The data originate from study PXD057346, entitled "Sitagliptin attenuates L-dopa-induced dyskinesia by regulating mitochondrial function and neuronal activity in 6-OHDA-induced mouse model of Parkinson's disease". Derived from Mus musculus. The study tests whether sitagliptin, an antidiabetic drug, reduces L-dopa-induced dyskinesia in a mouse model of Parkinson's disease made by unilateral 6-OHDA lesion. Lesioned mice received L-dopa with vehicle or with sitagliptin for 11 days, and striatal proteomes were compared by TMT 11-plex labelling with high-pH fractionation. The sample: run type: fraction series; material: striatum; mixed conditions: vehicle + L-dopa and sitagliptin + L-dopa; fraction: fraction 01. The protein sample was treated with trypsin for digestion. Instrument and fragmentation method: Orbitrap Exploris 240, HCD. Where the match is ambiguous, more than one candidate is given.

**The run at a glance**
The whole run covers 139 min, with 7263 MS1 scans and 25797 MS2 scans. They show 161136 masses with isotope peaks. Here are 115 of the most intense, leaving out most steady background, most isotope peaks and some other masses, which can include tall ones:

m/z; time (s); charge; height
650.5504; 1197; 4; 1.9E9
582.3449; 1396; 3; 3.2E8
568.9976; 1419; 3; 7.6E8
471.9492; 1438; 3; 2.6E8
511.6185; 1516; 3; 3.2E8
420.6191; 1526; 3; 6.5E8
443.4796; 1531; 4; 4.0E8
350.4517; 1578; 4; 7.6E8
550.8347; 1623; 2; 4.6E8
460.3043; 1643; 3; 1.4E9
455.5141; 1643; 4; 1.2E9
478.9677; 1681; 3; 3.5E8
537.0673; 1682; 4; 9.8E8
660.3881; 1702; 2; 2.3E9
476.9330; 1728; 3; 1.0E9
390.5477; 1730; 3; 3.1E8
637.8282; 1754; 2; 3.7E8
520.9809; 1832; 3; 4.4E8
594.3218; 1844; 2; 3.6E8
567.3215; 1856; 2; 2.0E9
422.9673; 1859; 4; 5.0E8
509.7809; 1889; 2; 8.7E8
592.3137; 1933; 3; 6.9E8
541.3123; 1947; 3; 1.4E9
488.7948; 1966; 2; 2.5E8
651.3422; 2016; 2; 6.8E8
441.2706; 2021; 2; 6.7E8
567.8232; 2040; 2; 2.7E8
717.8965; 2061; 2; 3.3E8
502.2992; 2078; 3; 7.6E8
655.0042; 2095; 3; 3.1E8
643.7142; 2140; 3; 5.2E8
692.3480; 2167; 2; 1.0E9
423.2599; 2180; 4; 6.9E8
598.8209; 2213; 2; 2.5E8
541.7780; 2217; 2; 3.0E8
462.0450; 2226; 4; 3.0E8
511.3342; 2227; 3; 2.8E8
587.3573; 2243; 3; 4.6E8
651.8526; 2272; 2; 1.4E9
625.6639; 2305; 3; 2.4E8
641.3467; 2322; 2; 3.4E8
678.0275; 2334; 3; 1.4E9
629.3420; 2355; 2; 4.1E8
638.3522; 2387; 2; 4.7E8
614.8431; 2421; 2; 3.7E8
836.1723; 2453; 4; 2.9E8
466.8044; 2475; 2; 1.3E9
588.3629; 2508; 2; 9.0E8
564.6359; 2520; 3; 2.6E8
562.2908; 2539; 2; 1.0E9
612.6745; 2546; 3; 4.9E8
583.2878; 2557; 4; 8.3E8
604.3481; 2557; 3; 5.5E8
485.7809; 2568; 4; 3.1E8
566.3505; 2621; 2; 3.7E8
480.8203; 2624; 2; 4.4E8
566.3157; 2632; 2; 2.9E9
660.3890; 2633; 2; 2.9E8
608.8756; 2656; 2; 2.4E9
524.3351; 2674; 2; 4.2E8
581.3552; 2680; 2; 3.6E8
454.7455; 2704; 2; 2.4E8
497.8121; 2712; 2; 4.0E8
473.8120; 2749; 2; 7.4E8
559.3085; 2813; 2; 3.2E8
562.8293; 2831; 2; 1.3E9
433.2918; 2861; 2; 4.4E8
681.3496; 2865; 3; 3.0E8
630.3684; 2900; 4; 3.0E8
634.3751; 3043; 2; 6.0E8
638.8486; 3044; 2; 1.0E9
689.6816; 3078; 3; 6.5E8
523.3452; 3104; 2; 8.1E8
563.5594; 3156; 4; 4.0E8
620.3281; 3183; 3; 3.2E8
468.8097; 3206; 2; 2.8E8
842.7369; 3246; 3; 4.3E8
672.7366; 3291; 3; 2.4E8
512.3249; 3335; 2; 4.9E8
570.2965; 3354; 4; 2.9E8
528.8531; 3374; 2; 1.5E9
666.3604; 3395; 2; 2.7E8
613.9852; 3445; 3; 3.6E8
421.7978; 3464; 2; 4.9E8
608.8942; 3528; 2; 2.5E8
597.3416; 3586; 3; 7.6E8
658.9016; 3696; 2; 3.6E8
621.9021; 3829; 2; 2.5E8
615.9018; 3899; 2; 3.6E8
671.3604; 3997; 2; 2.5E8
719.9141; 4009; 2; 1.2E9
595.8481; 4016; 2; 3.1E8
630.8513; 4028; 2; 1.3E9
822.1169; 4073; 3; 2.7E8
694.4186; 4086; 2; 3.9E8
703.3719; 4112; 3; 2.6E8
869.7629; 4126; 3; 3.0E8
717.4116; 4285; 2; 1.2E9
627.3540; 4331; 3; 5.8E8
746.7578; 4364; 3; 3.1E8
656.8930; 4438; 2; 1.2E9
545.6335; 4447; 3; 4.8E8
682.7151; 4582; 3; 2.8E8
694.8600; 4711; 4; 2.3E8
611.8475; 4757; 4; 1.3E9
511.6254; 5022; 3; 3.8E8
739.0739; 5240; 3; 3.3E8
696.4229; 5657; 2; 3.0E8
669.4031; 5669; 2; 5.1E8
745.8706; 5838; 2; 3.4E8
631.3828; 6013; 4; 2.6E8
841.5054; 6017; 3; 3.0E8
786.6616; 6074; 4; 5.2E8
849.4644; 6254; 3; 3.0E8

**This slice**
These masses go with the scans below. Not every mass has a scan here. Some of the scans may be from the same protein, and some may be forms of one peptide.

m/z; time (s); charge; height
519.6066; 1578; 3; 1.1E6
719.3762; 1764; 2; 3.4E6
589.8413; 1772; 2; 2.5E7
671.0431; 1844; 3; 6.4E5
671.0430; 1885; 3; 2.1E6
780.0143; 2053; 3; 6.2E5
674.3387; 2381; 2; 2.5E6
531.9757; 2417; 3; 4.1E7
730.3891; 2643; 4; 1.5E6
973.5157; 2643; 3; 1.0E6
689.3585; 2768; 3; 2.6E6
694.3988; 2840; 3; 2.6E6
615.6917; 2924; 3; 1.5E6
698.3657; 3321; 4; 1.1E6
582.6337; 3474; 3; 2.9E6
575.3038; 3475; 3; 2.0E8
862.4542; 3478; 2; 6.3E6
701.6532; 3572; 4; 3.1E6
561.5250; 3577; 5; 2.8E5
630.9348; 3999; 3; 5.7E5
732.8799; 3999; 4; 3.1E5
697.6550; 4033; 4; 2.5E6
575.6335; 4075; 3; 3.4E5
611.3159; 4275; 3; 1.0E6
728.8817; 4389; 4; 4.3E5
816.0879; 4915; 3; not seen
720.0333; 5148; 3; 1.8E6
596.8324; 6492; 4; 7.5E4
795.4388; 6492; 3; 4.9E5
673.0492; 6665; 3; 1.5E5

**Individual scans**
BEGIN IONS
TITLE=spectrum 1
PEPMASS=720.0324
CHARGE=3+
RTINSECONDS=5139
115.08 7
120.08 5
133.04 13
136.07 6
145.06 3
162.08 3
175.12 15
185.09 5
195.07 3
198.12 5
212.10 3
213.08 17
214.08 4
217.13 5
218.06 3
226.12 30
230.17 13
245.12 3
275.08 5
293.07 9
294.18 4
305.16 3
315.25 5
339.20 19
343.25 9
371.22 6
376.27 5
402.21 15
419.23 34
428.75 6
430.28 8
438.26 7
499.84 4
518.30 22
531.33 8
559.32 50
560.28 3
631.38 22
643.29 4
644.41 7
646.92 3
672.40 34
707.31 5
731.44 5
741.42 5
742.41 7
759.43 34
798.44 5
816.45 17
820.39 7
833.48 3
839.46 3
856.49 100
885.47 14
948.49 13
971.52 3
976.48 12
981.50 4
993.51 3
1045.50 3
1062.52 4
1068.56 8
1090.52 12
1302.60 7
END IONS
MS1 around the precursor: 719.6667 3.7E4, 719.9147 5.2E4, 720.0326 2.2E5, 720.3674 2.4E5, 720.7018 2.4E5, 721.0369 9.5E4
Ranked matches:
* [+229.1629]-ISELSGC[+57.0215]NPDPQIVPFR (near certain, 99%)
Peak assignments: y7 856.49; b3 559.32; b5 759.43; b4 672.40; y3 419.23; internal PQ 226.12; y4 518.30; y5 631.38; internal PQI 339.20; b6 816.45; internal PD 213.08; y3-NH3 402.21; y1 175.12; a7 948.49; C(cam) immonium 133.04; intact tag 230.17; b8 1090.52; b7 976.48; b1 343.25; a3 531.33; y9 1068.56; b2 430.28; a4 644.41; y6-NH3 742.41; internal PQIV 438.26; b10 1302.60; y7^2 428.75; b6-H2O 798.44; a1 315.25; b5-H2O 741.42; internal PD-CO 185.09; F immonium 120.08; internal C[+57.0215]N 275.08; a5 731.44; internal PQ-CO 198.12; internal PF-CO 217.13; a8 1062.52; internal SG 145.06; y2-NH3 305.16; y7-NH3 839.46; y8 971.52; internal NP 212.10; internal GC[+57.0215] 218.06; internal PF 245.12

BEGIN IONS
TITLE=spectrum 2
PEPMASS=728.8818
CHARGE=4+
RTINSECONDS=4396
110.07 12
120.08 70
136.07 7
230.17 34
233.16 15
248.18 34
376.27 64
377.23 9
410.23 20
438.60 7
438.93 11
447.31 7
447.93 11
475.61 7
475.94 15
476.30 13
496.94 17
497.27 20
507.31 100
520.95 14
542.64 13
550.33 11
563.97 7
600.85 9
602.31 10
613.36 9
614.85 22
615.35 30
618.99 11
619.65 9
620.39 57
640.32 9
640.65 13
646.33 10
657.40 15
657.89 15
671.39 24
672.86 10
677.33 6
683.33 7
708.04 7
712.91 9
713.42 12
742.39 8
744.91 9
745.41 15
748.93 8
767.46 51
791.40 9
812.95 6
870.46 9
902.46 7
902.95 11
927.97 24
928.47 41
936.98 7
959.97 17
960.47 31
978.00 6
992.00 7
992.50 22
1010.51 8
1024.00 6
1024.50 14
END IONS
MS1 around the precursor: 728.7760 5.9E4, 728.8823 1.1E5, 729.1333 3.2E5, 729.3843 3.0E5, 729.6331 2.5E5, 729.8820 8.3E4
Ranked matches:
* [+229.1629]-FVHEK[+229.1629]EIM[+15.9949]AEDDQVFLMK[+229.1629] (near certain, 99%)
Peak assignments: y2 507.31; F immonium 120.08; y1 376.27; y3 620.39; y4 767.46; intact tag 230.17; b12^2 isotope 960.47; b6^2 isotope 615.35; b7^2 671.39; b6^2 614.85; b6^3 410.23; b8^3 isotope 497.27; b12^2 959.97; b8^3 496.94; b8^2 isotope 745.41; b13^2 isotope 1024.50; b12^3 isotope 640.65; b2 476.30; H immonium 110.07; b7^3 447.93; b5^2 550.33; b11^2 isotope 902.95; b3 613.36; b8^2 744.91; b1 377.23; b12^3 640.32; b4 742.39; b11^2 902.46; b13^2 1024.00

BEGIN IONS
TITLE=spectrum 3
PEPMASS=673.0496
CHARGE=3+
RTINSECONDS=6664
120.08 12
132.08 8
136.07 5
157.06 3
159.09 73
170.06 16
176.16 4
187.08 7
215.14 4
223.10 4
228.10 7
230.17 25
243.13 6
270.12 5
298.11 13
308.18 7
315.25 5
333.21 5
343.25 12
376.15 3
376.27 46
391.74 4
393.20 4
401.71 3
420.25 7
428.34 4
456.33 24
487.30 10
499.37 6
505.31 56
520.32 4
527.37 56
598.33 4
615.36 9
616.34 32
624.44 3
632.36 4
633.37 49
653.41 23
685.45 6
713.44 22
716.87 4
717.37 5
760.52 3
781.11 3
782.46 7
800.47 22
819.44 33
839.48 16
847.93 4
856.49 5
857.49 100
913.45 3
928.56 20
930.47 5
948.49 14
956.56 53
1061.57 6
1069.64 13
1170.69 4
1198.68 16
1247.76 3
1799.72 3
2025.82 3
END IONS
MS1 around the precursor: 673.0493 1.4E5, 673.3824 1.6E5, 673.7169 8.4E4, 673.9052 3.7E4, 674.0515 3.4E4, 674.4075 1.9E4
Ranked matches:
* [+229.1629]-LLAWSGVLEWQEK[+229.1629] (near certain, 99%)
Peak assignments: b6 857.49; W immonium 159.09; y2 505.31; b3 527.37; b7 956.56; y3 633.37; y1 376.27; y4 819.44; y3-NH3 616.34; intact tag 230.17; b2 456.33; b4 713.44; b5 800.47; a7 928.56; b6-H2O 839.48; b9 1198.68; y5 948.49; b8 1069.64; b1 343.25; y2-H2O 487.30; y3-H2O 615.36; b5-H2O 782.46; y3-H2O^2 308.18; a3 499.37; y6 1061.57; a4 685.45; internal LE 243.13; y5-H2O 930.47; a1 315.25; internal LE-CO 215.14; a9 1170.69; a2 428.34; y4-NH3^2 401.71

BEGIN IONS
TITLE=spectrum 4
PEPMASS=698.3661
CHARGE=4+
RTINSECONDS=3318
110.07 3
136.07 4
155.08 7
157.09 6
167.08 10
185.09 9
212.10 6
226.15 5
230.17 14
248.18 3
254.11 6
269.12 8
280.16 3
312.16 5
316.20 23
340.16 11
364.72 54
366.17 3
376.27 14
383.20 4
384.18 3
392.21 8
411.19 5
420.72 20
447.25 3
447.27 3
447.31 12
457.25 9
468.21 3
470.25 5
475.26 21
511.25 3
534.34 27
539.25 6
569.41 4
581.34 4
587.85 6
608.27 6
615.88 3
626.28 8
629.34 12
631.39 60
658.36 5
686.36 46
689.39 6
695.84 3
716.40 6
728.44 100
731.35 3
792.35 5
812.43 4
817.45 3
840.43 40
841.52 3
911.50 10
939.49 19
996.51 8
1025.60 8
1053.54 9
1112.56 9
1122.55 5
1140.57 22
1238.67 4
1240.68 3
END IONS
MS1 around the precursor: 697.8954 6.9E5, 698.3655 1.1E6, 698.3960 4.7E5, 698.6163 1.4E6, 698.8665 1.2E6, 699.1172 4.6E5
Ranked matches:
* [+229.1629]-TGSPGGPGVGGSPGGGAAGASPSLPPSAK[+229.1629] (near certain, 99%)
Peak assignments: y5 728.44; y4 631.39; y5^2 364.72; b6 686.36; b8 840.43; y3 534.34; y4^2 316.20; b12 1140.57; b3 475.26; b9 939.49; y1 376.27; intact tag 230.17; y2 447.31; b5 629.34; internal PGGGA 340.16; internal SP-H2O 167.08; a9 911.50; b11 1053.54; b3-H2O 457.25; internal SP 185.09; y8 1025.60; b10 996.51; internal GGPG 269.12; internal PG 155.08; internal GV 157.09; internal PGG 212.10; internal PGGGAA 411.19; b12-H2O 1122.55; a6 658.36; a8 812.43; internal PGGPG 366.17; y11 1240.68; a3 447.27; y6 841.52

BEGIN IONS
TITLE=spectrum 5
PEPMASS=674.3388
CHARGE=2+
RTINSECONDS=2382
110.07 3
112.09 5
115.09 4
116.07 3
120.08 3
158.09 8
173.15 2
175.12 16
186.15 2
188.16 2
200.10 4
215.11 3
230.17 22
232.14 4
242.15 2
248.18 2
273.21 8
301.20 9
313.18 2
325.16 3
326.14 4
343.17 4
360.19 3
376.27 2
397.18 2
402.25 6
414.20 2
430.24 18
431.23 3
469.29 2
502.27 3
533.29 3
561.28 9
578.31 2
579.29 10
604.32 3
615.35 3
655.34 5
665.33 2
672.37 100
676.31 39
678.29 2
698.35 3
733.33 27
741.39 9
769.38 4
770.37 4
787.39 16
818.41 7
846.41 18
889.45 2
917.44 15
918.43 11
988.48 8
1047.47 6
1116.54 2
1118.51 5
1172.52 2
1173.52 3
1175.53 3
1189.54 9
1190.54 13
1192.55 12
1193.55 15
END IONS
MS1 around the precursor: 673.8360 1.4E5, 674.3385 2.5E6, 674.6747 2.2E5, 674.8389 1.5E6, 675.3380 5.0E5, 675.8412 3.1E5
Ranked matches:
* [+229.1629]-AEMN[+0.9840]GLAAQGR (near certain, 99%)
Peak assignments: y7 672.37; b4 676.31; b5 733.33; intact tag 230.17; b6 846.41; b2 430.24; y1 175.12; y8 787.39; b7 917.44; y9 918.43; b1 301.20; b3 561.28; a1 273.21; y1-NH3 158.09; b8 988.48; a6 818.41; a2 402.25; y10 1047.47; y7-NH3 655.34; R-NH3 immonium 112.09; y2 232.14; y8-NH3 770.37; y3-NH3 343.17; internal AQ 200.10; y4 431.23; y5 502.27; y2-NH3 215.11; a3 533.29; y6 615.35; y3 360.19; internal GLA 242.15; b9 1116.54; y4-NH3 414.20; a7 889.45; p-H2O^2 665.33; internal GLAA 313.18

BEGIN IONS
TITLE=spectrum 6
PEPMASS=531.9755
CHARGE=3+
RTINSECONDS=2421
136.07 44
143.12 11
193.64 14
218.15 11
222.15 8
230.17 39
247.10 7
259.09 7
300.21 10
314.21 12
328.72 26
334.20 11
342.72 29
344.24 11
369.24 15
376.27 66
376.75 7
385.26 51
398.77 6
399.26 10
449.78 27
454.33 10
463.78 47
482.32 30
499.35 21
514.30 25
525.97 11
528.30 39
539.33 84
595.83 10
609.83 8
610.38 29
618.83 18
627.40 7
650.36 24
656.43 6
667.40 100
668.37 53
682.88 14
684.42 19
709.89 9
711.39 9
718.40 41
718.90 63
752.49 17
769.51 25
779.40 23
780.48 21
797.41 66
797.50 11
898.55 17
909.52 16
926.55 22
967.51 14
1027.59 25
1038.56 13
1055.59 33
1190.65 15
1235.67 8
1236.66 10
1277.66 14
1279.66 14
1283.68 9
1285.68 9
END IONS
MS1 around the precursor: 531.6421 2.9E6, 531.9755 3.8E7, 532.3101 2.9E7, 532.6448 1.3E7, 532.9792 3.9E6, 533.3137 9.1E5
Ranked matches:
* [+229.1629]-RIQGIEEYK[+229.1629] (near certain, 99%)
Peak assignments: b4-NH3 667.40; y2 539.33; y1 376.27; y4 797.41; y3 668.37; b6^2 463.78; Y immonium 136.07; b7^2 528.30; intact tag 230.17; b7 1055.59; b2-NH3 482.32; b4^2 342.72; b3-NH3 610.38; a5 769.51; a7 1027.59; y3-H2O 650.36; y4-H2O 779.40; b6 926.55; b5-NH3 780.48; b2 499.35; b4 684.42; a6 898.55; b6-NH3 909.52; y8-H2O 1190.65; y6 967.51; b1^2 193.64; b7-NH3 1038.56; b3^2 314.21; p-H2O^3 525.97; b5 797.50; b4-NH3^2 334.20; b5^2 399.26; y8-H2O^2 595.83; b8^2 609.83; b3 627.40; internal EE 259.09; a4 656.43

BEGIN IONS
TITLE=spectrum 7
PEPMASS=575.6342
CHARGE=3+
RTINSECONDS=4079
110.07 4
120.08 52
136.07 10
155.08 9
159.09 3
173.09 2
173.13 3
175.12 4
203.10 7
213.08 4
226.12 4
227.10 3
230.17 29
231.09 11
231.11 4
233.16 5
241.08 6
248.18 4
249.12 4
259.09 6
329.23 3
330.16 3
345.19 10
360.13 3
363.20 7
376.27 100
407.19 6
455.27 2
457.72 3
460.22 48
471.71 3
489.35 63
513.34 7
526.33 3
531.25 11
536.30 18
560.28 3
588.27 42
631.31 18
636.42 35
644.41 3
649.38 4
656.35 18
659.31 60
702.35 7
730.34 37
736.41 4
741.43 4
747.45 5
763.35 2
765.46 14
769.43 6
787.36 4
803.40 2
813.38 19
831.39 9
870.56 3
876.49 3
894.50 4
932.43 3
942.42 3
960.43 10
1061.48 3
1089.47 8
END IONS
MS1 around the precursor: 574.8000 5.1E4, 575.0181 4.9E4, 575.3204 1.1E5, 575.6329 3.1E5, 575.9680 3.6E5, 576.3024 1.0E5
Ranked matches:
* [+229.1629]-DN[+0.9840]AGAATEEFIK[+229.1629] (near certain, 99%)
Peak assignments: y1 376.27; y2 489.35; b5 659.31; F immonium 120.08; b2 460.22; b4 588.27; b6 730.34; y3 636.42; intact tag 230.17; b7-H2O 813.38; a5 631.31; y4 765.46; b3 531.25; internal TE 231.09; b8 960.43; b1 345.19; b7 831.39; internal AT-H2O 155.08; b9 1089.47; a6 702.35; internal TE-CO 203.10; internal EE 259.09; internal EE-H2O 241.08; y4-H2O 747.45; internal TE-H2O 213.08; y5 894.50; a4 560.28; a8 932.43; a9 1061.48; b8-H2O 942.42; internal TEE 360.13; y5-H2O 876.49; a7 803.40; internal AT 173.09

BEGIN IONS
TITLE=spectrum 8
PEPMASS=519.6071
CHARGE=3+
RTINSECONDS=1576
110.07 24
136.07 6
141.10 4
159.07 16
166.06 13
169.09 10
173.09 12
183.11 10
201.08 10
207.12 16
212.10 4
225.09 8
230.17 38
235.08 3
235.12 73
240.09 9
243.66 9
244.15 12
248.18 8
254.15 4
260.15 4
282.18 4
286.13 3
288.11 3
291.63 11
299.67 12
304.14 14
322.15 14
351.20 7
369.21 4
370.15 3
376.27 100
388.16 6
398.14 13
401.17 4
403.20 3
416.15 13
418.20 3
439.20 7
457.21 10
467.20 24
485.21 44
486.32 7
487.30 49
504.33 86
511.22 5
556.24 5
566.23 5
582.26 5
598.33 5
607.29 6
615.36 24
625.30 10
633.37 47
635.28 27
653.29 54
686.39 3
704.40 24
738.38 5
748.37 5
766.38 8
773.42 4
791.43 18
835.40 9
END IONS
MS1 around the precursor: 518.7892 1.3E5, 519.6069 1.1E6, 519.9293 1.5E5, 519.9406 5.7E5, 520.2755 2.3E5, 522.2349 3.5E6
Ranked matches:
* PHSYPALSAEQK[+229.1629] (near certain, 99%)
Peak assignments: y1 376.27; y2 504.33; b2 235.12; b6 653.29; y2-NH3 487.30; y3 633.37; b4 485.21; intact tag 230.17; b6-H2O 635.28; b4-H2O 467.20; H immonium 110.07; y3-H2O 615.36; y4 704.40; y5 791.43; internal SA 159.07; a2 207.12; b3 322.15; b3-H2O 304.14; internal AE-CO 173.09; y2-NH3^2 244.15; b5^2 291.63; a6 625.30; a4 457.21; internal AE 201.08; internal PA 169.09; b8-H2O 835.40; b7 766.38; internal HS 225.09; y2-H2O 486.32; internal HSY 388.16; Y immonium 136.07; b7-H2O 748.37; b5 582.26; a7 738.38; y5-H2O 773.42; internal PALS 369.21; internal PA-CO 141.10; internal PAL 282.18; y4-H2O 686.39; internal HSY-H2O 370.15; internal SAE 288.11; b8-H2O^2 418.20

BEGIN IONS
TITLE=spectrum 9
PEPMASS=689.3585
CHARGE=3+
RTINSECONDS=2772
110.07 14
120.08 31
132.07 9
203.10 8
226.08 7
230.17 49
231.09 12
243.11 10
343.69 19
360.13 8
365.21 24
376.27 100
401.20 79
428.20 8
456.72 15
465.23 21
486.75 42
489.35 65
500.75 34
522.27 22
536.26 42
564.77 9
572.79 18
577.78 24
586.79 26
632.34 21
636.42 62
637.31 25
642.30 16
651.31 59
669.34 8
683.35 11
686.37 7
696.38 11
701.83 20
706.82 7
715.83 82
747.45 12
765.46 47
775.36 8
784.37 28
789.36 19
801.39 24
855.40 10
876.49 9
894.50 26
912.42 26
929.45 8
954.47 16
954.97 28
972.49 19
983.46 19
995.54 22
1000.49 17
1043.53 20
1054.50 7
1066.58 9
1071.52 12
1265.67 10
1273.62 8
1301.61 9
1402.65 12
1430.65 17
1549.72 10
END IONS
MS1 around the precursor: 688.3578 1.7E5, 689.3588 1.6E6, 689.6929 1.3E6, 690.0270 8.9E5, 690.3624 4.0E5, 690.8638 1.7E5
Relative to scan 7, this peptide measures about 341.17 Da heavier. Recurring here: scan 7's y1, y2, y3, y4 and y5. Moved by the same mass: scan 7's b1 to 686.37 (b4 here), b2 to 801.39 (b5 here), b4 to 929.45 (b7 here), b5 to 1000.49 (b8 here), b6 to 1071.52 (b9 here).
Ranked matches:
* [+229.1629]-GQRDN[+0.9840]AGAATEEFIK[+229.1629] (near certain, 99%)
Peak assignments: y1 376.27; b12^2 715.83; b5^2 401.20; y2 489.35; y3 636.42; b11^2 651.31; intact tag 230.17; y4 765.46; b9^2 536.26; b8^2 500.75; F immonium 120.08; b5-NH3 784.37; b7-NH3 912.42; b10^2 586.79; y5 894.50; b5 801.39; b10-H2O^2 577.78; y6 995.54; b7^2 465.23; a9 1043.53; b4^2 343.69; a8 972.49; b8-NH3 983.46; b13^2 789.36; b12 1430.65; b8 1000.49; b11-H2O^2 642.30; b7-NH3^2 456.72; internal TE 231.09; y4-H2O 747.45; a12 1402.65; b9 1071.52; p-H2O^3 683.35; y10 1265.67; b6-NH3 855.40; b11 1301.61; y5-H2O 876.49; y7 1066.58; b7 929.45; b6-NH3^2 428.20; internal TEE 360.13; b4-NH3 669.34; internal TE-CO 203.10; b4 686.37; b12-H2O^2 706.82; b9-NH3 1054.50

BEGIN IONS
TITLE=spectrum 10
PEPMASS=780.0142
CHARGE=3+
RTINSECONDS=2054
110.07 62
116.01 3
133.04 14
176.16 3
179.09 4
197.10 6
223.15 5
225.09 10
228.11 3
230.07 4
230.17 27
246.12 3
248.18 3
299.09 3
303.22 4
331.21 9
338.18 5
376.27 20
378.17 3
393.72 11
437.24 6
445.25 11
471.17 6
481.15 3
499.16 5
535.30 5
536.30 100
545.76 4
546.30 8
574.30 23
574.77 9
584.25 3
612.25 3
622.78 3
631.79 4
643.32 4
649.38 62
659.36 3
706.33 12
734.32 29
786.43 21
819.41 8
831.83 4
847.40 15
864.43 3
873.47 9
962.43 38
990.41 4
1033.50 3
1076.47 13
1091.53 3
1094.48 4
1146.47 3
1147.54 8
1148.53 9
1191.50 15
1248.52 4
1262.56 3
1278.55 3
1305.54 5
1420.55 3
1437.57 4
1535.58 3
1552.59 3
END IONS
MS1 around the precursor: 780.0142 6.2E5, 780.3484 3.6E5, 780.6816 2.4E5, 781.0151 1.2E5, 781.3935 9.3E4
Ranked matches:
* [+229.1629]-TNEC[+57.0215]LDNN[+0.9840]GGC[+57.0215]SHIC[+57.0215]K[+229.1629] (near certain, 99%)
Peak assignments: y2 536.30; H immonium 110.07; y3 649.38; b6 962.43; b4 734.32; intact tag 230.17; b3 574.30; y4 786.43; y1 376.27; b5 847.40; b8 1191.50; C(cam) immonium 133.04; b7 1076.47; a4 706.33; b2 445.25; y4^2 393.72; internal SH 225.09; y5 873.47; y8 isotope 1148.53; b1 331.21; a5 819.41; y8 1147.54; a3 546.30; internal SH-CO 197.10; y5^2 437.24; b10 1305.54; internal SHI 338.18; y9^2 631.79; y7^2 545.76; internal DN 230.07; b9 1248.52; a1 303.22; y9-H2O^2 622.78; y6 1033.50; b12 1552.59; y9 1262.56

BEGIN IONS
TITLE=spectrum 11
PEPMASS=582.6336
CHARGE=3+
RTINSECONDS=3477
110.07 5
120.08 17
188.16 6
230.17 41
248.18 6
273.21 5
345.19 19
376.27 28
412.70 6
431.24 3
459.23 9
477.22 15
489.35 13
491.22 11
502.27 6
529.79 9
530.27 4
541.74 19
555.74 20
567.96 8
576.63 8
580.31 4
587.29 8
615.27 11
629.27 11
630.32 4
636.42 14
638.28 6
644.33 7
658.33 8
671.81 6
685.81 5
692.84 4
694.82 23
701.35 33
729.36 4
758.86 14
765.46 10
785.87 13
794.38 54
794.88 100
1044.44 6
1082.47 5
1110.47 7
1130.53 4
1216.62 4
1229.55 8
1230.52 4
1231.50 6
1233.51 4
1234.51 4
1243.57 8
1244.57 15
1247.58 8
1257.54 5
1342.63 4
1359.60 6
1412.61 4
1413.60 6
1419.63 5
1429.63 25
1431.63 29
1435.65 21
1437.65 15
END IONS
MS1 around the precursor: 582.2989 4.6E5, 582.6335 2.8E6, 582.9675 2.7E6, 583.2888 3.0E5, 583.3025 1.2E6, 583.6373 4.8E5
Compared with scan 7, this peptide measures about 21.00 Da heavier. The peaks in common include that scan's b1, y1, y2, y3 and y4. Shifted by that mass: that scan's b9 to 1110.47.
Ranked matches:
* [+229.1629]-DNAGAATEEFIK[+229.1629] + a sodium ion in place of a proton (+21.982 Da) (site open) (very likely, 90%)
Peak assignments: intact tag 230.17; y11^2 701.35; y1 376.27; b1 345.19; F immonium 120.08; y3 636.42; y2 489.35; y4 765.46; b2 459.23; b5 658.33; p-H2O^3 576.63; b4 587.29; a10 1229.55; y10^2 644.33; b9 1110.47; a3 502.27; a9 1082.47; b10 1257.54; y8^2 580.31; y9 1216.62; y11-NH3^2 692.84; b3 530.27; b6 729.36; a2 431.24

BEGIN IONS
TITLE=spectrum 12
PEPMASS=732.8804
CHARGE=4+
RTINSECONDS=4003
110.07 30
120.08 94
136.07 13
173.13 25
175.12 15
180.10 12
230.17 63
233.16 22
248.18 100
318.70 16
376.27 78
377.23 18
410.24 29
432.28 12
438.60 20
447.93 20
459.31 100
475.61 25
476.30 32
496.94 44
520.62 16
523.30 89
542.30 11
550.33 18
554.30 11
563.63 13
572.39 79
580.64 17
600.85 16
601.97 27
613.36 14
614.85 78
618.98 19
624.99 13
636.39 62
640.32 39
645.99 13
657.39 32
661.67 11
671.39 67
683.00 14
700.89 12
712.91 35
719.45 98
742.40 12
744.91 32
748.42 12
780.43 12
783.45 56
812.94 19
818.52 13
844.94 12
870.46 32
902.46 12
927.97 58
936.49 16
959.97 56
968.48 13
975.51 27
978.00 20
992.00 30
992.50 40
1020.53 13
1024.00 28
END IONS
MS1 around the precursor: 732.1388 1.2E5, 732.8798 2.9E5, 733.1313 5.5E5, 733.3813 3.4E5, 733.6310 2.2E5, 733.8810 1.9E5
Compared with scan 2, the neutral mass is about 15.99 Da heavier. Shared peaks include scan 2's b7^3, b8^2, b8^3, b11^2, b12^2, b12^3, b13^2 and y1. Moved by the same mass: scan 2's y2 to 523.30, y3 to 636.39, y4 to 783.45.
Ranked matches:
* [+229.1629]-FVHEK[+229.1629]EIM[+15.9949]AEDDQVFLM[+15.9949]K[+229.1629] (near certain, 99%)
Peak assignments: y2-CH4SO 459.31; y4-CH4SO 719.45; F immonium 120.08; y2 523.30; y3-CH4SO 572.39; y1 376.27; b6^2 614.85; b7^2 671.39; intact tag 230.17; y3 636.39; y4 783.45; b12^2 959.97; b8^3 496.94; b12^3 640.32; b2 476.30; b8^2 744.91; H immonium 110.07; b6^3 410.24; b13^2 1024.00; b11^3 601.97; b7^3 447.93; b1 377.23; b5^2 550.33; b9^3 520.62; y3^2 318.70; b13^3 683.00; b3 613.36; b10^3 563.63; y5-CH4SO 818.52; b10^2 844.94; b11^2 902.46; b9^2 780.43; b4 742.40; y7-H2O^2 554.30

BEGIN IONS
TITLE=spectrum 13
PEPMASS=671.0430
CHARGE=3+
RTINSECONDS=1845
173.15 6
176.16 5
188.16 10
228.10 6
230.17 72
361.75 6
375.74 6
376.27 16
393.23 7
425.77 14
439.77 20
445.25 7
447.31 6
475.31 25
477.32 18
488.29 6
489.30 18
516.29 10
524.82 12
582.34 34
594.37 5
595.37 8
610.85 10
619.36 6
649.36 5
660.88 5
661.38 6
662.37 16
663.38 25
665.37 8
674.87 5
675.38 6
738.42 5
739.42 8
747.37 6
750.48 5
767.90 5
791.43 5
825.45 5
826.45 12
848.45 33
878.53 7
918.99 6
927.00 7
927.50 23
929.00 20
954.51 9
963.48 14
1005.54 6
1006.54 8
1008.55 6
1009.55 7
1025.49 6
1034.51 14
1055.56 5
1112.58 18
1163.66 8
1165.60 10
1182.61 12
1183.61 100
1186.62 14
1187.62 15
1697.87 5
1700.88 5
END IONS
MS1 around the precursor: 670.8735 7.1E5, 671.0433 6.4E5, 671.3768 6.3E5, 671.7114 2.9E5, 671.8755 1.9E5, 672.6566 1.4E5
Ranked matches:
* [+229.1629]-YK[+229.1629]QVAN[+0.9840]GQGETK[+229.1629] (near certain, 99%)
Peak assignments: intact tag 230.17; b6^2 582.34; y6 848.45; y4 663.38; b3^2 439.77; b4^2 489.30; y2 477.32; y1 376.27; y7 963.48; y8 1034.51; b5^2 524.82; b7^2 610.85; p-NH3^3 665.37; b6 1163.66; b3 878.53; b1 393.23; b8^2 isotope 675.38; b2^2 375.74; b8^2 674.87; b2 750.48; b10^2 767.90; y5 791.43

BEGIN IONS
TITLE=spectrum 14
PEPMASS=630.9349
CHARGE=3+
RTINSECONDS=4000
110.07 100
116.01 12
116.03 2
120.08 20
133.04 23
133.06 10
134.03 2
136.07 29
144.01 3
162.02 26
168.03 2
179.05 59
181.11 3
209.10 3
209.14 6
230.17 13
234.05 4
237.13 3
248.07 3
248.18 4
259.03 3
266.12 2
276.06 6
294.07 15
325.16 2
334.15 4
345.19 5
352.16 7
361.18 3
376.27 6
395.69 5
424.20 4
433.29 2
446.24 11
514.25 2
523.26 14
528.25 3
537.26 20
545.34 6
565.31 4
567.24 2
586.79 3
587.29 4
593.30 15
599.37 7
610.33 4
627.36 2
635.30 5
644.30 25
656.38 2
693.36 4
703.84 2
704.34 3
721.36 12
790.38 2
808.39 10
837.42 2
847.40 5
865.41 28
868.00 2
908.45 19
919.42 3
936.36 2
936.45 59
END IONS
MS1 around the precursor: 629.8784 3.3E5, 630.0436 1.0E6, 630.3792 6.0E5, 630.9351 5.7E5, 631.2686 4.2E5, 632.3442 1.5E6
Ranked matches:
* [+229.1629]-DTFQSGAHVDFYDC[+57.0215] (near certain, 99%)
Peak assignments: H immonium 110.07; y1 179.05; b7 936.45; Y immonium 136.07; b6 865.41; b10^2 644.30; C(cam) immonium 133.04; F immonium 120.08; b8^2 537.26; a7 908.45; y2 294.07; b3 593.30; intact tag 230.17; b4 721.36; b2 446.24; b5 808.39; internal HVD 352.16; y2-H2O 276.06; internal HV-CO 209.14; b1 345.19; b10-H2O^2 635.30; b6-H2O 847.40; a3 565.31; b9^2 isotope 587.29; a4 693.36; b9^2 586.79; b7-NH3 919.42; internal AH-CO 181.11; b8-H2O^2 528.25; b4-NH3 704.34; internal AH 209.10; internal HV 237.13; a6 837.42; internal GAH 266.12; b5-H2O 790.38

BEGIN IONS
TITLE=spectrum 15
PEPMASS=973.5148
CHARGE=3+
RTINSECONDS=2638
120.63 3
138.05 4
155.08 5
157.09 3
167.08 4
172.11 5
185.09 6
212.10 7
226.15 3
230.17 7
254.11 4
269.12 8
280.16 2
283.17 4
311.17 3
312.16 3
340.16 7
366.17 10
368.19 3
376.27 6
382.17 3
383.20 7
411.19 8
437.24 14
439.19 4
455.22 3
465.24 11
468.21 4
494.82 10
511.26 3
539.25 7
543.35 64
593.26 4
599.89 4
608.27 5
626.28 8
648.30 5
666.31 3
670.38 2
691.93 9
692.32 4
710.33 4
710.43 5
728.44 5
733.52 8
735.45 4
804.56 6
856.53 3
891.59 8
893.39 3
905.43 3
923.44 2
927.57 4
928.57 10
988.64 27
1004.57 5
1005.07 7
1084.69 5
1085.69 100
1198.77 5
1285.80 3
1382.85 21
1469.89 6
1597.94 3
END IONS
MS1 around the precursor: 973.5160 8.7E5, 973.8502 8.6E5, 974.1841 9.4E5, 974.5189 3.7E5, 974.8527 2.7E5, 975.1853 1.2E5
Ranked matches:
* TGSPGGPGVGGSPGGGAAGASPSLPPSAK[+229.1629]K[+229.1629] (very likely, 90%)
Peak assignments: y6 1085.69; y6^2 543.35; y5 988.64; y9 1382.85; internal PGGPGV 465.24; y5^2 494.82; internal PGGPG 366.17; y9^2 691.93; y4 891.59; y2 733.52; internal GGPG 269.12; internal PGGGAA 411.19; intact tag 230.17; y18^2 isotope 1005.07; internal PGG 212.10; internal PGGGA 340.16; y10 1469.89; internal SP 185.09; y3 804.56; y1 376.27; y18^2 1004.57; internal PG 155.08; internal PPSAK[+229.1629] 710.43; y7 1198.77; y10^2 735.45; b9-H2O 692.32; y7^2 599.89; b6-H2O 439.19; b8-H2O 593.26; internal SP-H2O 167.08; b9 710.33; y8 1285.80; internal GV 157.09; b5-H2O 382.17; y12 1597.94; internal GPGV 311.17; internal PGVGGS 455.22; b12-H2O 893.39; internal PGVGG 368.19

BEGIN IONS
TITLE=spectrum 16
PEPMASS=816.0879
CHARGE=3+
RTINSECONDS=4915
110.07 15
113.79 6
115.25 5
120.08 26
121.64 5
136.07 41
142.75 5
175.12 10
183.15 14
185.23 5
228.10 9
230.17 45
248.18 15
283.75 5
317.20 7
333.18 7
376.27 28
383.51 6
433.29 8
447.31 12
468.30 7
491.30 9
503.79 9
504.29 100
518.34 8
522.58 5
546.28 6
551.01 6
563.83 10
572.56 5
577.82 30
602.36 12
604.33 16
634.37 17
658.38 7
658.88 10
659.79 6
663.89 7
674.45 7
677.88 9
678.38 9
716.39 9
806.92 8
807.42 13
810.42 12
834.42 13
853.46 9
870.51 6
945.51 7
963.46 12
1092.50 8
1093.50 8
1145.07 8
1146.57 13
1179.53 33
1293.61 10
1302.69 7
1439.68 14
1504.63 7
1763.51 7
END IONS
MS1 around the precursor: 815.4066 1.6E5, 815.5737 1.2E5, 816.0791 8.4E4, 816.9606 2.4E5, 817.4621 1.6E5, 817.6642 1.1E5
Ranked matches:
* [+229.1629]-SK[+229.1629]AFDFLSEETEASLASR (near certain, 99%)
Peak assignments: b5^2 504.29; intact tag 230.17; y11 1179.53; b6^2 577.82; F immonium 120.08; b7^2 634.37; y6 604.33; y13 1439.68; y8 834.42; b10^2 isotope 807.42; p-NH3^3 810.42; y9 963.46; y1 175.12; b8^2 isotope 678.38; b8^2 677.88; y10 isotope 1093.50; b10^2 806.92; y10 1092.50; b2 674.45; b1 317.20; y3 333.18

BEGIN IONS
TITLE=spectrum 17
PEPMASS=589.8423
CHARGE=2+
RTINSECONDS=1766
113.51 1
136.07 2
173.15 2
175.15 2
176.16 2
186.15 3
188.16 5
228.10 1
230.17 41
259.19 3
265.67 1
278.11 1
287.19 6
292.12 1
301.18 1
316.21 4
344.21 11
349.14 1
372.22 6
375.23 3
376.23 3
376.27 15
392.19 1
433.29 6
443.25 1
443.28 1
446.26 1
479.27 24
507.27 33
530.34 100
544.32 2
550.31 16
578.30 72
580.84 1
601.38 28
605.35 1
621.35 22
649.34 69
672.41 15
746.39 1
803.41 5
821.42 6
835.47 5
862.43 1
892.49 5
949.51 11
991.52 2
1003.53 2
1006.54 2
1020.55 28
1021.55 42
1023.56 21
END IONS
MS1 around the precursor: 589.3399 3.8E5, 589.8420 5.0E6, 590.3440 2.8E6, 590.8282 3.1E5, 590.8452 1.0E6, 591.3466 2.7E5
Ranked matches:
* [+229.1629]-GGYAAPGK[+229.1629] (near certain, 99%)
Peak assignments: y3 530.34; b4 578.30; b5 649.34; intact tag 230.17; b3 507.27; y4 601.38; a3 479.27; a5 621.35; a4 550.31; y5 672.41; y1 376.27; b2 344.21; b1 287.19; y2 433.29; y7 892.49; y6 835.47; b7 803.41; a2 316.21; a1 259.19; Y immonium 136.07; b6 746.39; p-H2O^2 580.84; internal GYA 292.12

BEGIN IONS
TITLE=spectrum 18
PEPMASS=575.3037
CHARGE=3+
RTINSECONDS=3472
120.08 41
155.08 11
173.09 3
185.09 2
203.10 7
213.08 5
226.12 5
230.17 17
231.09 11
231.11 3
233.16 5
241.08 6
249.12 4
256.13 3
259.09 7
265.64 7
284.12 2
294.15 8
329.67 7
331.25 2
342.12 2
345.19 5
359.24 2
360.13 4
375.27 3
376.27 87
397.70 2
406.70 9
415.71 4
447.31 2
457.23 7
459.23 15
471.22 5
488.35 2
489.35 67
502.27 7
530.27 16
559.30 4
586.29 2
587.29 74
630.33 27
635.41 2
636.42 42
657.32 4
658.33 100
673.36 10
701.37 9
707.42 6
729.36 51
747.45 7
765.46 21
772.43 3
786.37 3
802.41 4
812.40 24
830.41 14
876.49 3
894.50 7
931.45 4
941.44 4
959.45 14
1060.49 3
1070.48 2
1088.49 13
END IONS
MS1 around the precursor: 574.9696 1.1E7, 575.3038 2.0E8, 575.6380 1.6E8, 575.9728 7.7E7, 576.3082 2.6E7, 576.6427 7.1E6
Relative to scan 7, this peptide measures about 0.99 Da lighter. Recurring here: scan 7's b1, y1, y2, y3, y4 and y5. Moved by the same mass: that scan's b2 to 459.23, b3 to 530.27, b4 to 587.29, b5 to 658.33, b6 to 729.36.
Ranked matches:
* [+229.1629]-DNAGAATEEFIK[+229.1629] (near certain, 99%)
Peak assignments: b5 658.33; y1 376.27; b4 587.29; y2 489.35; b6 729.36; y3 636.42; F immonium 120.08; a5 630.33; b7-H2O 812.40; y4 765.46; intact tag 230.17; b3 530.27; b2 459.23; b8 959.45; b7 830.41; b9 1088.49; internal TE 231.09; internal AT-H2O 155.08; a6 701.37; internal TE-CO 203.10; y4-H2O 747.45; internal EE 259.09; y5 894.50; a3 502.27; internal EE-H2O 241.08; internal TE-H2O 213.08; b1 345.19; internal TEE 360.13; a7 802.41; a4 559.30; b8-H2O 941.44; a8 931.45; internal AT 173.09; a9 1060.49; y5-H2O 876.49; internal TEE-H2O 342.12; b9-H2O 1070.48; y1-NH3 359.24

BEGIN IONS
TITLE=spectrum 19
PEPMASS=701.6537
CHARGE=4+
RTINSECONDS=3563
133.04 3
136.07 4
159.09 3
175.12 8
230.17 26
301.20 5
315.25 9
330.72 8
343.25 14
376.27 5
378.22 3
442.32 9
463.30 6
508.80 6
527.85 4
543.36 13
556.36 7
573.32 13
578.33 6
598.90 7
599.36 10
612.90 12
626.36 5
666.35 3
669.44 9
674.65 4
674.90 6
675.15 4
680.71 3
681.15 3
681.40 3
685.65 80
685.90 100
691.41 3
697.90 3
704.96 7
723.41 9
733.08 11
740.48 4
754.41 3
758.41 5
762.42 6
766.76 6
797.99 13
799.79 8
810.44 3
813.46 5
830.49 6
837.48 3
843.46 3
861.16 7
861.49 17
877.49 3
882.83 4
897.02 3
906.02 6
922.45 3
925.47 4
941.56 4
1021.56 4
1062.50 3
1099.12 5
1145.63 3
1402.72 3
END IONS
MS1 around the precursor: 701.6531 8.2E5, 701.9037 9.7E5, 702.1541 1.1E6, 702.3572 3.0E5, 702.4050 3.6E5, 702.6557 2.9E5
Ranked matches:
* [+229.1629]-IVTPGK[+229.1629]GILAADESVGSM[+15.9949]AK[+229.1629]R (near certain, 99%)
Peak assignments: p-CH4SO^4 isotope 685.90; p-CH4SO^4 685.65; intact tag 230.17; b1 343.25; b12^2 797.99; b3 543.36; b8^2 612.90; b2 442.32; b9^2 669.44; a1 315.25; y1 175.12; b7^2 556.36; b10^2 704.96; y6-CH4SO 830.49; b14^2 906.02; b6^2 527.85; b11^2 740.48; y12-CH4SO 1402.72; b14-H2O^2 897.02; y9-CH4SO 1145.63; y18^3 754.41
Looks chimeric with: [+229.1629]-QLQYC[+57.0215]ASVDSPYSK[+229.1629] [z=3] - y1 376.27; y2 463.30; b3 599.36; y3 626.36; y4 723.41; b4 762.42; y5 810.44; b5 922.45; y6 925.47

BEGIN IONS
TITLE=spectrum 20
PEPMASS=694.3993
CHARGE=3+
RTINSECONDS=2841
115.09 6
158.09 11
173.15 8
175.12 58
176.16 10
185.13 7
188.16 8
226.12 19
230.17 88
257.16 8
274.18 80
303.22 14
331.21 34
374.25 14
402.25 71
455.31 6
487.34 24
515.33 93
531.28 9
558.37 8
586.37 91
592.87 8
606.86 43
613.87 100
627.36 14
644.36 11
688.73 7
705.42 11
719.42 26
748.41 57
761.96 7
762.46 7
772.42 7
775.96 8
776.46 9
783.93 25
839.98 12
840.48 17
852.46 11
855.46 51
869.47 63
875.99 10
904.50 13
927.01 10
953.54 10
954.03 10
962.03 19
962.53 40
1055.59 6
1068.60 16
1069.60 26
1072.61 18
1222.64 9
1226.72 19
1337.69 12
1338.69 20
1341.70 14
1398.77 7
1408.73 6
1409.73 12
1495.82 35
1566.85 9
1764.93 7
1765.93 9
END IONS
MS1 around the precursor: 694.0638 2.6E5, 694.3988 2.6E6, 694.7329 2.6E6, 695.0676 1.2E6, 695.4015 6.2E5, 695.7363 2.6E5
Ranked matches:
* [+229.1629]-TAIAPGDK[+229.1629]PQIQEVR (near certain, 99%)
Peak assignments: y8^2 613.87; b3 515.33; b4 586.37; intact tag 230.17; y2 274.18; b2 402.25; y7 869.47; y1 175.12; y11^2 748.41; b7 855.46; b8^2 606.86; y11 1495.82; b1 331.21; b10^2 719.42; y12^2 783.93; a3 487.34; y8 1226.72; internal PQ 226.12; b12^2 isotope 840.48; internal PGDK[+229.1629] 627.36; a1 303.22; a2 374.25; b13^2 904.50; b12^2 839.98; y5 644.36; y1-NH3 158.09; y14^2 875.99; y12 1566.85; y4 531.28; b11^2 isotope 776.46; a4 558.37; y2-NH3 257.16; b11^2 775.96; y6 772.42; p-NH3^3 688.73; y10 1398.77; internal AI 185.13; internal K[+229.1629]P 455.31

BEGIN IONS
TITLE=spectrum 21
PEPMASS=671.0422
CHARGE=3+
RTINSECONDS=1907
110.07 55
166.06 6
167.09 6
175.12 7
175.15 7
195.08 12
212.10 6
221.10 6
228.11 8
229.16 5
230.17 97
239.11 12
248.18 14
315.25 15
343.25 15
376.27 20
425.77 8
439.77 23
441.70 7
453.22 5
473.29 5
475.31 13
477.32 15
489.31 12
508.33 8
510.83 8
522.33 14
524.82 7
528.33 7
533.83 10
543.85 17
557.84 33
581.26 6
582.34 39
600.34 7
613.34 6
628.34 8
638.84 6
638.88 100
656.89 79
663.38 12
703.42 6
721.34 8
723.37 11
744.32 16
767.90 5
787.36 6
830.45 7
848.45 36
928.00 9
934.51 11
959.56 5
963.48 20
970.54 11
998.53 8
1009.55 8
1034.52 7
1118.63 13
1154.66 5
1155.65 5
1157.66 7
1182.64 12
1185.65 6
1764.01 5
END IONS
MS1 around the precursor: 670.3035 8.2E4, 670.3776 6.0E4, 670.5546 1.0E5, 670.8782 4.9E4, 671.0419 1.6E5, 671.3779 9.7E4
The same precursor as scan 13. Recurring here: scan 13's b6^2, b10^2, y1, y2, y4, y6, y7 and y8.
Ranked matches:
* [+229.1629]-YK[+229.1629]QVAN[+0.9840]GQGETK[+229.1629] (near certain, 99%)
Peak assignments: intact tag 230.17; b6^2 582.34; y6 848.45; b3^2 439.77; y1 376.27; y7 963.48; y2 477.32; b4^2 489.31; y4 663.38; b5^2 524.82; y8 1034.52; y6-H2O 830.45; b10^2 767.90

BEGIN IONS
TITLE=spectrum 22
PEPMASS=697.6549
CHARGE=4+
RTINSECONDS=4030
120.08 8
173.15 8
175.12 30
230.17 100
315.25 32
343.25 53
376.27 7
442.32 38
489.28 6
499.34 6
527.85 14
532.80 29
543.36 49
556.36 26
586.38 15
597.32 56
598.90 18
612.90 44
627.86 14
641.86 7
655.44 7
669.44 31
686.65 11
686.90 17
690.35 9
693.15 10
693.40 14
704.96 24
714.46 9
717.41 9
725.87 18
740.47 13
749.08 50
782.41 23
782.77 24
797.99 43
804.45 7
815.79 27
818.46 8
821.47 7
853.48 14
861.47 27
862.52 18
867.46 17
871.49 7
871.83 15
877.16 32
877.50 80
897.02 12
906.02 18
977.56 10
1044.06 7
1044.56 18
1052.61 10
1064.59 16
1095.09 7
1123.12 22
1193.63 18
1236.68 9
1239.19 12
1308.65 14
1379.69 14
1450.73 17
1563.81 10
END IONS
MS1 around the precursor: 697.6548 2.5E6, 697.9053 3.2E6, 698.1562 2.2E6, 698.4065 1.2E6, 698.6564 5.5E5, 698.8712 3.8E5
Against scan 19, the neutral mass is about 16.00 Da lighter. The peaks in common include scan 19's b7^2, b8^2, b9^2, b10^2, b11^2, b12^2, b14^2 and y1. Moved by the same mass, divided by the ion's charge: that scan's y18^3 to 749.08.
Ranked matches:
* [+229.1629]-IVTPGK[+229.1629]GILAADESVGSMAK[+229.1629]R (near certain, 99%)
Peak assignments: intact tag 230.17; y9^2 597.32; b1 343.25; y18^3 749.08; b3 543.36; b8^2 612.90; b12^2 797.99; b2 442.32; a1 315.25; b9^2 669.44; y1 175.12; y8^2 532.80; y6-NH3 861.47; y20^3 815.79; b7^2 556.36; y19^3 782.77; b10^2 704.96; y13^2 782.41; y18^2 1123.12; y12^2 725.87; b14^2 906.02; y9 1193.63; b13^2 862.52; y12 1450.73; y15^2 867.46; y8 1064.59; b20^3 871.83; y3-NH3 586.38; b6^2 527.85; y11 1379.69; p-NH3^4 693.40; y10 1308.65; b11^2 740.47; b14-H2O^2 897.02; p-H2O^4 693.15; y13 1563.81; y7 977.56; y11^2 690.35; y4-NH3 717.41; y5 821.47; y5-NH3 804.45; y7^2 489.28

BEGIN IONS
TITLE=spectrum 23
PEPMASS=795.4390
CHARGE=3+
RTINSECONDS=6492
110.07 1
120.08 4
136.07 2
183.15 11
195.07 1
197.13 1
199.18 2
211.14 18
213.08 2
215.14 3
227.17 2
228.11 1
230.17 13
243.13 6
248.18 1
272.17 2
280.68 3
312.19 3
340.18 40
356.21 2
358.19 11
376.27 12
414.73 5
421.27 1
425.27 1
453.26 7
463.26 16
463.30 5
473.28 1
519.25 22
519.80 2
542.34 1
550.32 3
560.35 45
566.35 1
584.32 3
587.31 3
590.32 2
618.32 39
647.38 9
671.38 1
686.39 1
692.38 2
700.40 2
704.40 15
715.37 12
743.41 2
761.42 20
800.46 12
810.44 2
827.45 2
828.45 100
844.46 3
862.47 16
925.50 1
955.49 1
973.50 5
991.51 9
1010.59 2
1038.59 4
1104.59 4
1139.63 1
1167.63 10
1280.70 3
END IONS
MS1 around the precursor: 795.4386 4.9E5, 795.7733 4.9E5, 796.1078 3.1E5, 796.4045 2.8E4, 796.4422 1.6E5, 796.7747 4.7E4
Ranked matches:
* [+229.1629]-SSDVPLPLELLETGGSPSK[+229.1629] (near certain, 99%)
Peak assignments: b6 828.45; y3 560.35; internal PLE 340.18; b4 618.32; b3 519.25; y6 761.42; internal PL 211.14; y7 862.47; y5 704.40; intact tag 230.17; a6 800.46; y1 376.27; b5 715.37; internal PL-CO 183.15; b9 1167.63; y4 647.38; y8 991.51; internal LPLE 453.26; internal LE 243.13; y2 463.30; y8-H2O 973.50; b8 1038.59; y9 1104.59; internal PLPLE 550.32; b10 1280.70; y3^2 280.68; y7-H2O 844.46; internal LE-CO 215.14; y3-NH3^2 272.17; internal LL 227.17; internal LL-CO 199.18; internal LEL 356.21; b6-H2O 810.44; y6-H2O 743.41; a8 1010.59; a4 590.32; internal VP 197.13; y3-H2O 542.34; a9 1139.63; internal PLPL 421.27; internal PLELL 566.35; y5-H2O 686.39; b7 925.50

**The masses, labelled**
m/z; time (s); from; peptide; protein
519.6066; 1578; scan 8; PHSYPALSAEQK[+229.1629]; Aldoc
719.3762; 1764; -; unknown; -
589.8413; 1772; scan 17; [+229.1629]-GGYAAPGK[+229.1629]; Slc4a3
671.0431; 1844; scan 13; [+229.1629]-YK[+229.1629]QVAN[+0.9840]GQGETK[+229.1629]; Spag9
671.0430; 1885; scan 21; [+229.1629]-YK[+229.1629]QVAN[+0.9840]GQGETK[+229.1629]; Spag9
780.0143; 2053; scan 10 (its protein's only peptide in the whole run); [+229.1629]-TNEC[+57.0215]LDNN[+0.9840]GGC[+57.0215]SHIC[+57.0215]K[+229.1629]; Ldlr (rests on one peptide)
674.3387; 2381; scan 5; [+229.1629]-AEMN[+0.9840]GLAAQGR; Aldoc
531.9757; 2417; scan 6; [+229.1629]-RIQGIEEYK[+229.1629]; Dync1li1
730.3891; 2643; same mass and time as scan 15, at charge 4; TGSPGGPGVGGSPGGGAAGASPSLPPSAK[+229.1629]K[+229.1629]; Dync1li1
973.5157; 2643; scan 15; TGSPGGPGVGGSPGGGAAGASPSLPPSAK[+229.1629]K[+229.1629]; Dync1li1
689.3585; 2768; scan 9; [+229.1629]-GQRDN[+0.9840]AGAATEEFIK[+229.1629]; Aldoc
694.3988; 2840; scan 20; [+229.1629]-TAIAPGDK[+229.1629]PQIQEVR; Slc4a3
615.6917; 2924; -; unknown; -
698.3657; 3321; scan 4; [+229.1629]-TGSPGGPGVGGSPGGGAAGASPSLPPSAK[+229.1629]; Dync1li1
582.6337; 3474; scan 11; [+229.1629]-DNAGAATEEFIK[+229.1629] plus a sodium ion in place of a proton (+21.982 Da), site not determined; Aldoc
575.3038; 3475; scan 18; [+229.1629]-DNAGAATEEFIK[+229.1629]; Aldoc
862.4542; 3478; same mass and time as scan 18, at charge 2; [+229.1629]-DNAGAATEEFIK[+229.1629]; Aldoc
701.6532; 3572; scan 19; [+229.1629]-IVTPGK[+229.1629]GILAADESVGSM[+15.9949]AK[+229.1629]R; Aldoc
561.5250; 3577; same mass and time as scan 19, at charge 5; [+229.1629]-IVTPGK[+229.1629]GILAADESVGSM[+15.9949]AK[+229.1629]R; Aldoc
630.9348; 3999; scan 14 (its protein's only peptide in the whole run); [+229.1629]-DTFQSGAHVDFYDC[+57.0215]; Spr (rests on one peptide)
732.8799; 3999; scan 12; [+229.1629]-FVHEK[+229.1629]EIM[+15.9949]AEDDQVFLM[+15.9949]K[+229.1629]; Dync1li1
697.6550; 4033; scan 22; [+229.1629]-IVTPGK[+229.1629]GILAADESVGSMAK[+229.1629]R; Aldoc
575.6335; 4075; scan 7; [+229.1629]-DN[+0.9840]AGAATEEFIK[+229.1629]; Aldoc
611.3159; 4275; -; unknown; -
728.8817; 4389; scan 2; [+229.1629]-FVHEK[+229.1629]EIM[+15.9949]AEDDQVFLMK[+229.1629]; Dync1li1
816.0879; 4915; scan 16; [+229.1629]-SK[+229.1629]AFDFLSEETEASLASR; Spag9
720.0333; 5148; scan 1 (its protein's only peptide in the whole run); [+229.1629]-ISELSGC[+57.0215]NPDPQIVPFR; L2hgdh (rests on one peptide)
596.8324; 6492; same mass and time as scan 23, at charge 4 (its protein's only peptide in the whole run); [+229.1629]-SSDVPLPLELLETGGSPSK[+229.1629]; Nek1 (rests on one peptide)
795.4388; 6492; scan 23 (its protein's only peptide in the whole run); [+229.1629]-SSDVPLPLELLETGGSPSK[+229.1629]; Nek1 (rests on one peptide)
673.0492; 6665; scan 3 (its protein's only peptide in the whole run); [+229.1629]-LLAWSGVLEWQEK[+229.1629]; Med25 (or a close relative) (rests on one peptide)

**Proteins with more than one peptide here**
- Scans 2, 4, 6, 12 and 15: 4 peptides of Cytoplasmic dynein 1 light intermediate chain 1 (Dync1li1, Q8R1Q8). These scans cover residues 86-94, 361-378 and 456-485 of its 523 residues.
- Scans 5, 7, 8, 9, 11, 18, 19 and 22: 5 peptides of Fructose-bisphosphate aldolase C (Aldoc, P05063). These scans cover residues 2-13, 23-43, 316-330 and 332-342 of its 363 residues.
- Scans 13, 16 and 21: 2 peptides of C-Jun-amino-terminal kinase-interacting protein 4 (Spag9, Q58A65). These scans cover residues 604-621 and 654-665 of its 1321 residues.
- Scans 17 and 20: 2 peptides of Anion exchange protein 3 (Slc4a3, P16283). These scans cover residues 649-656 and 1060-1074 of its 1227 residues.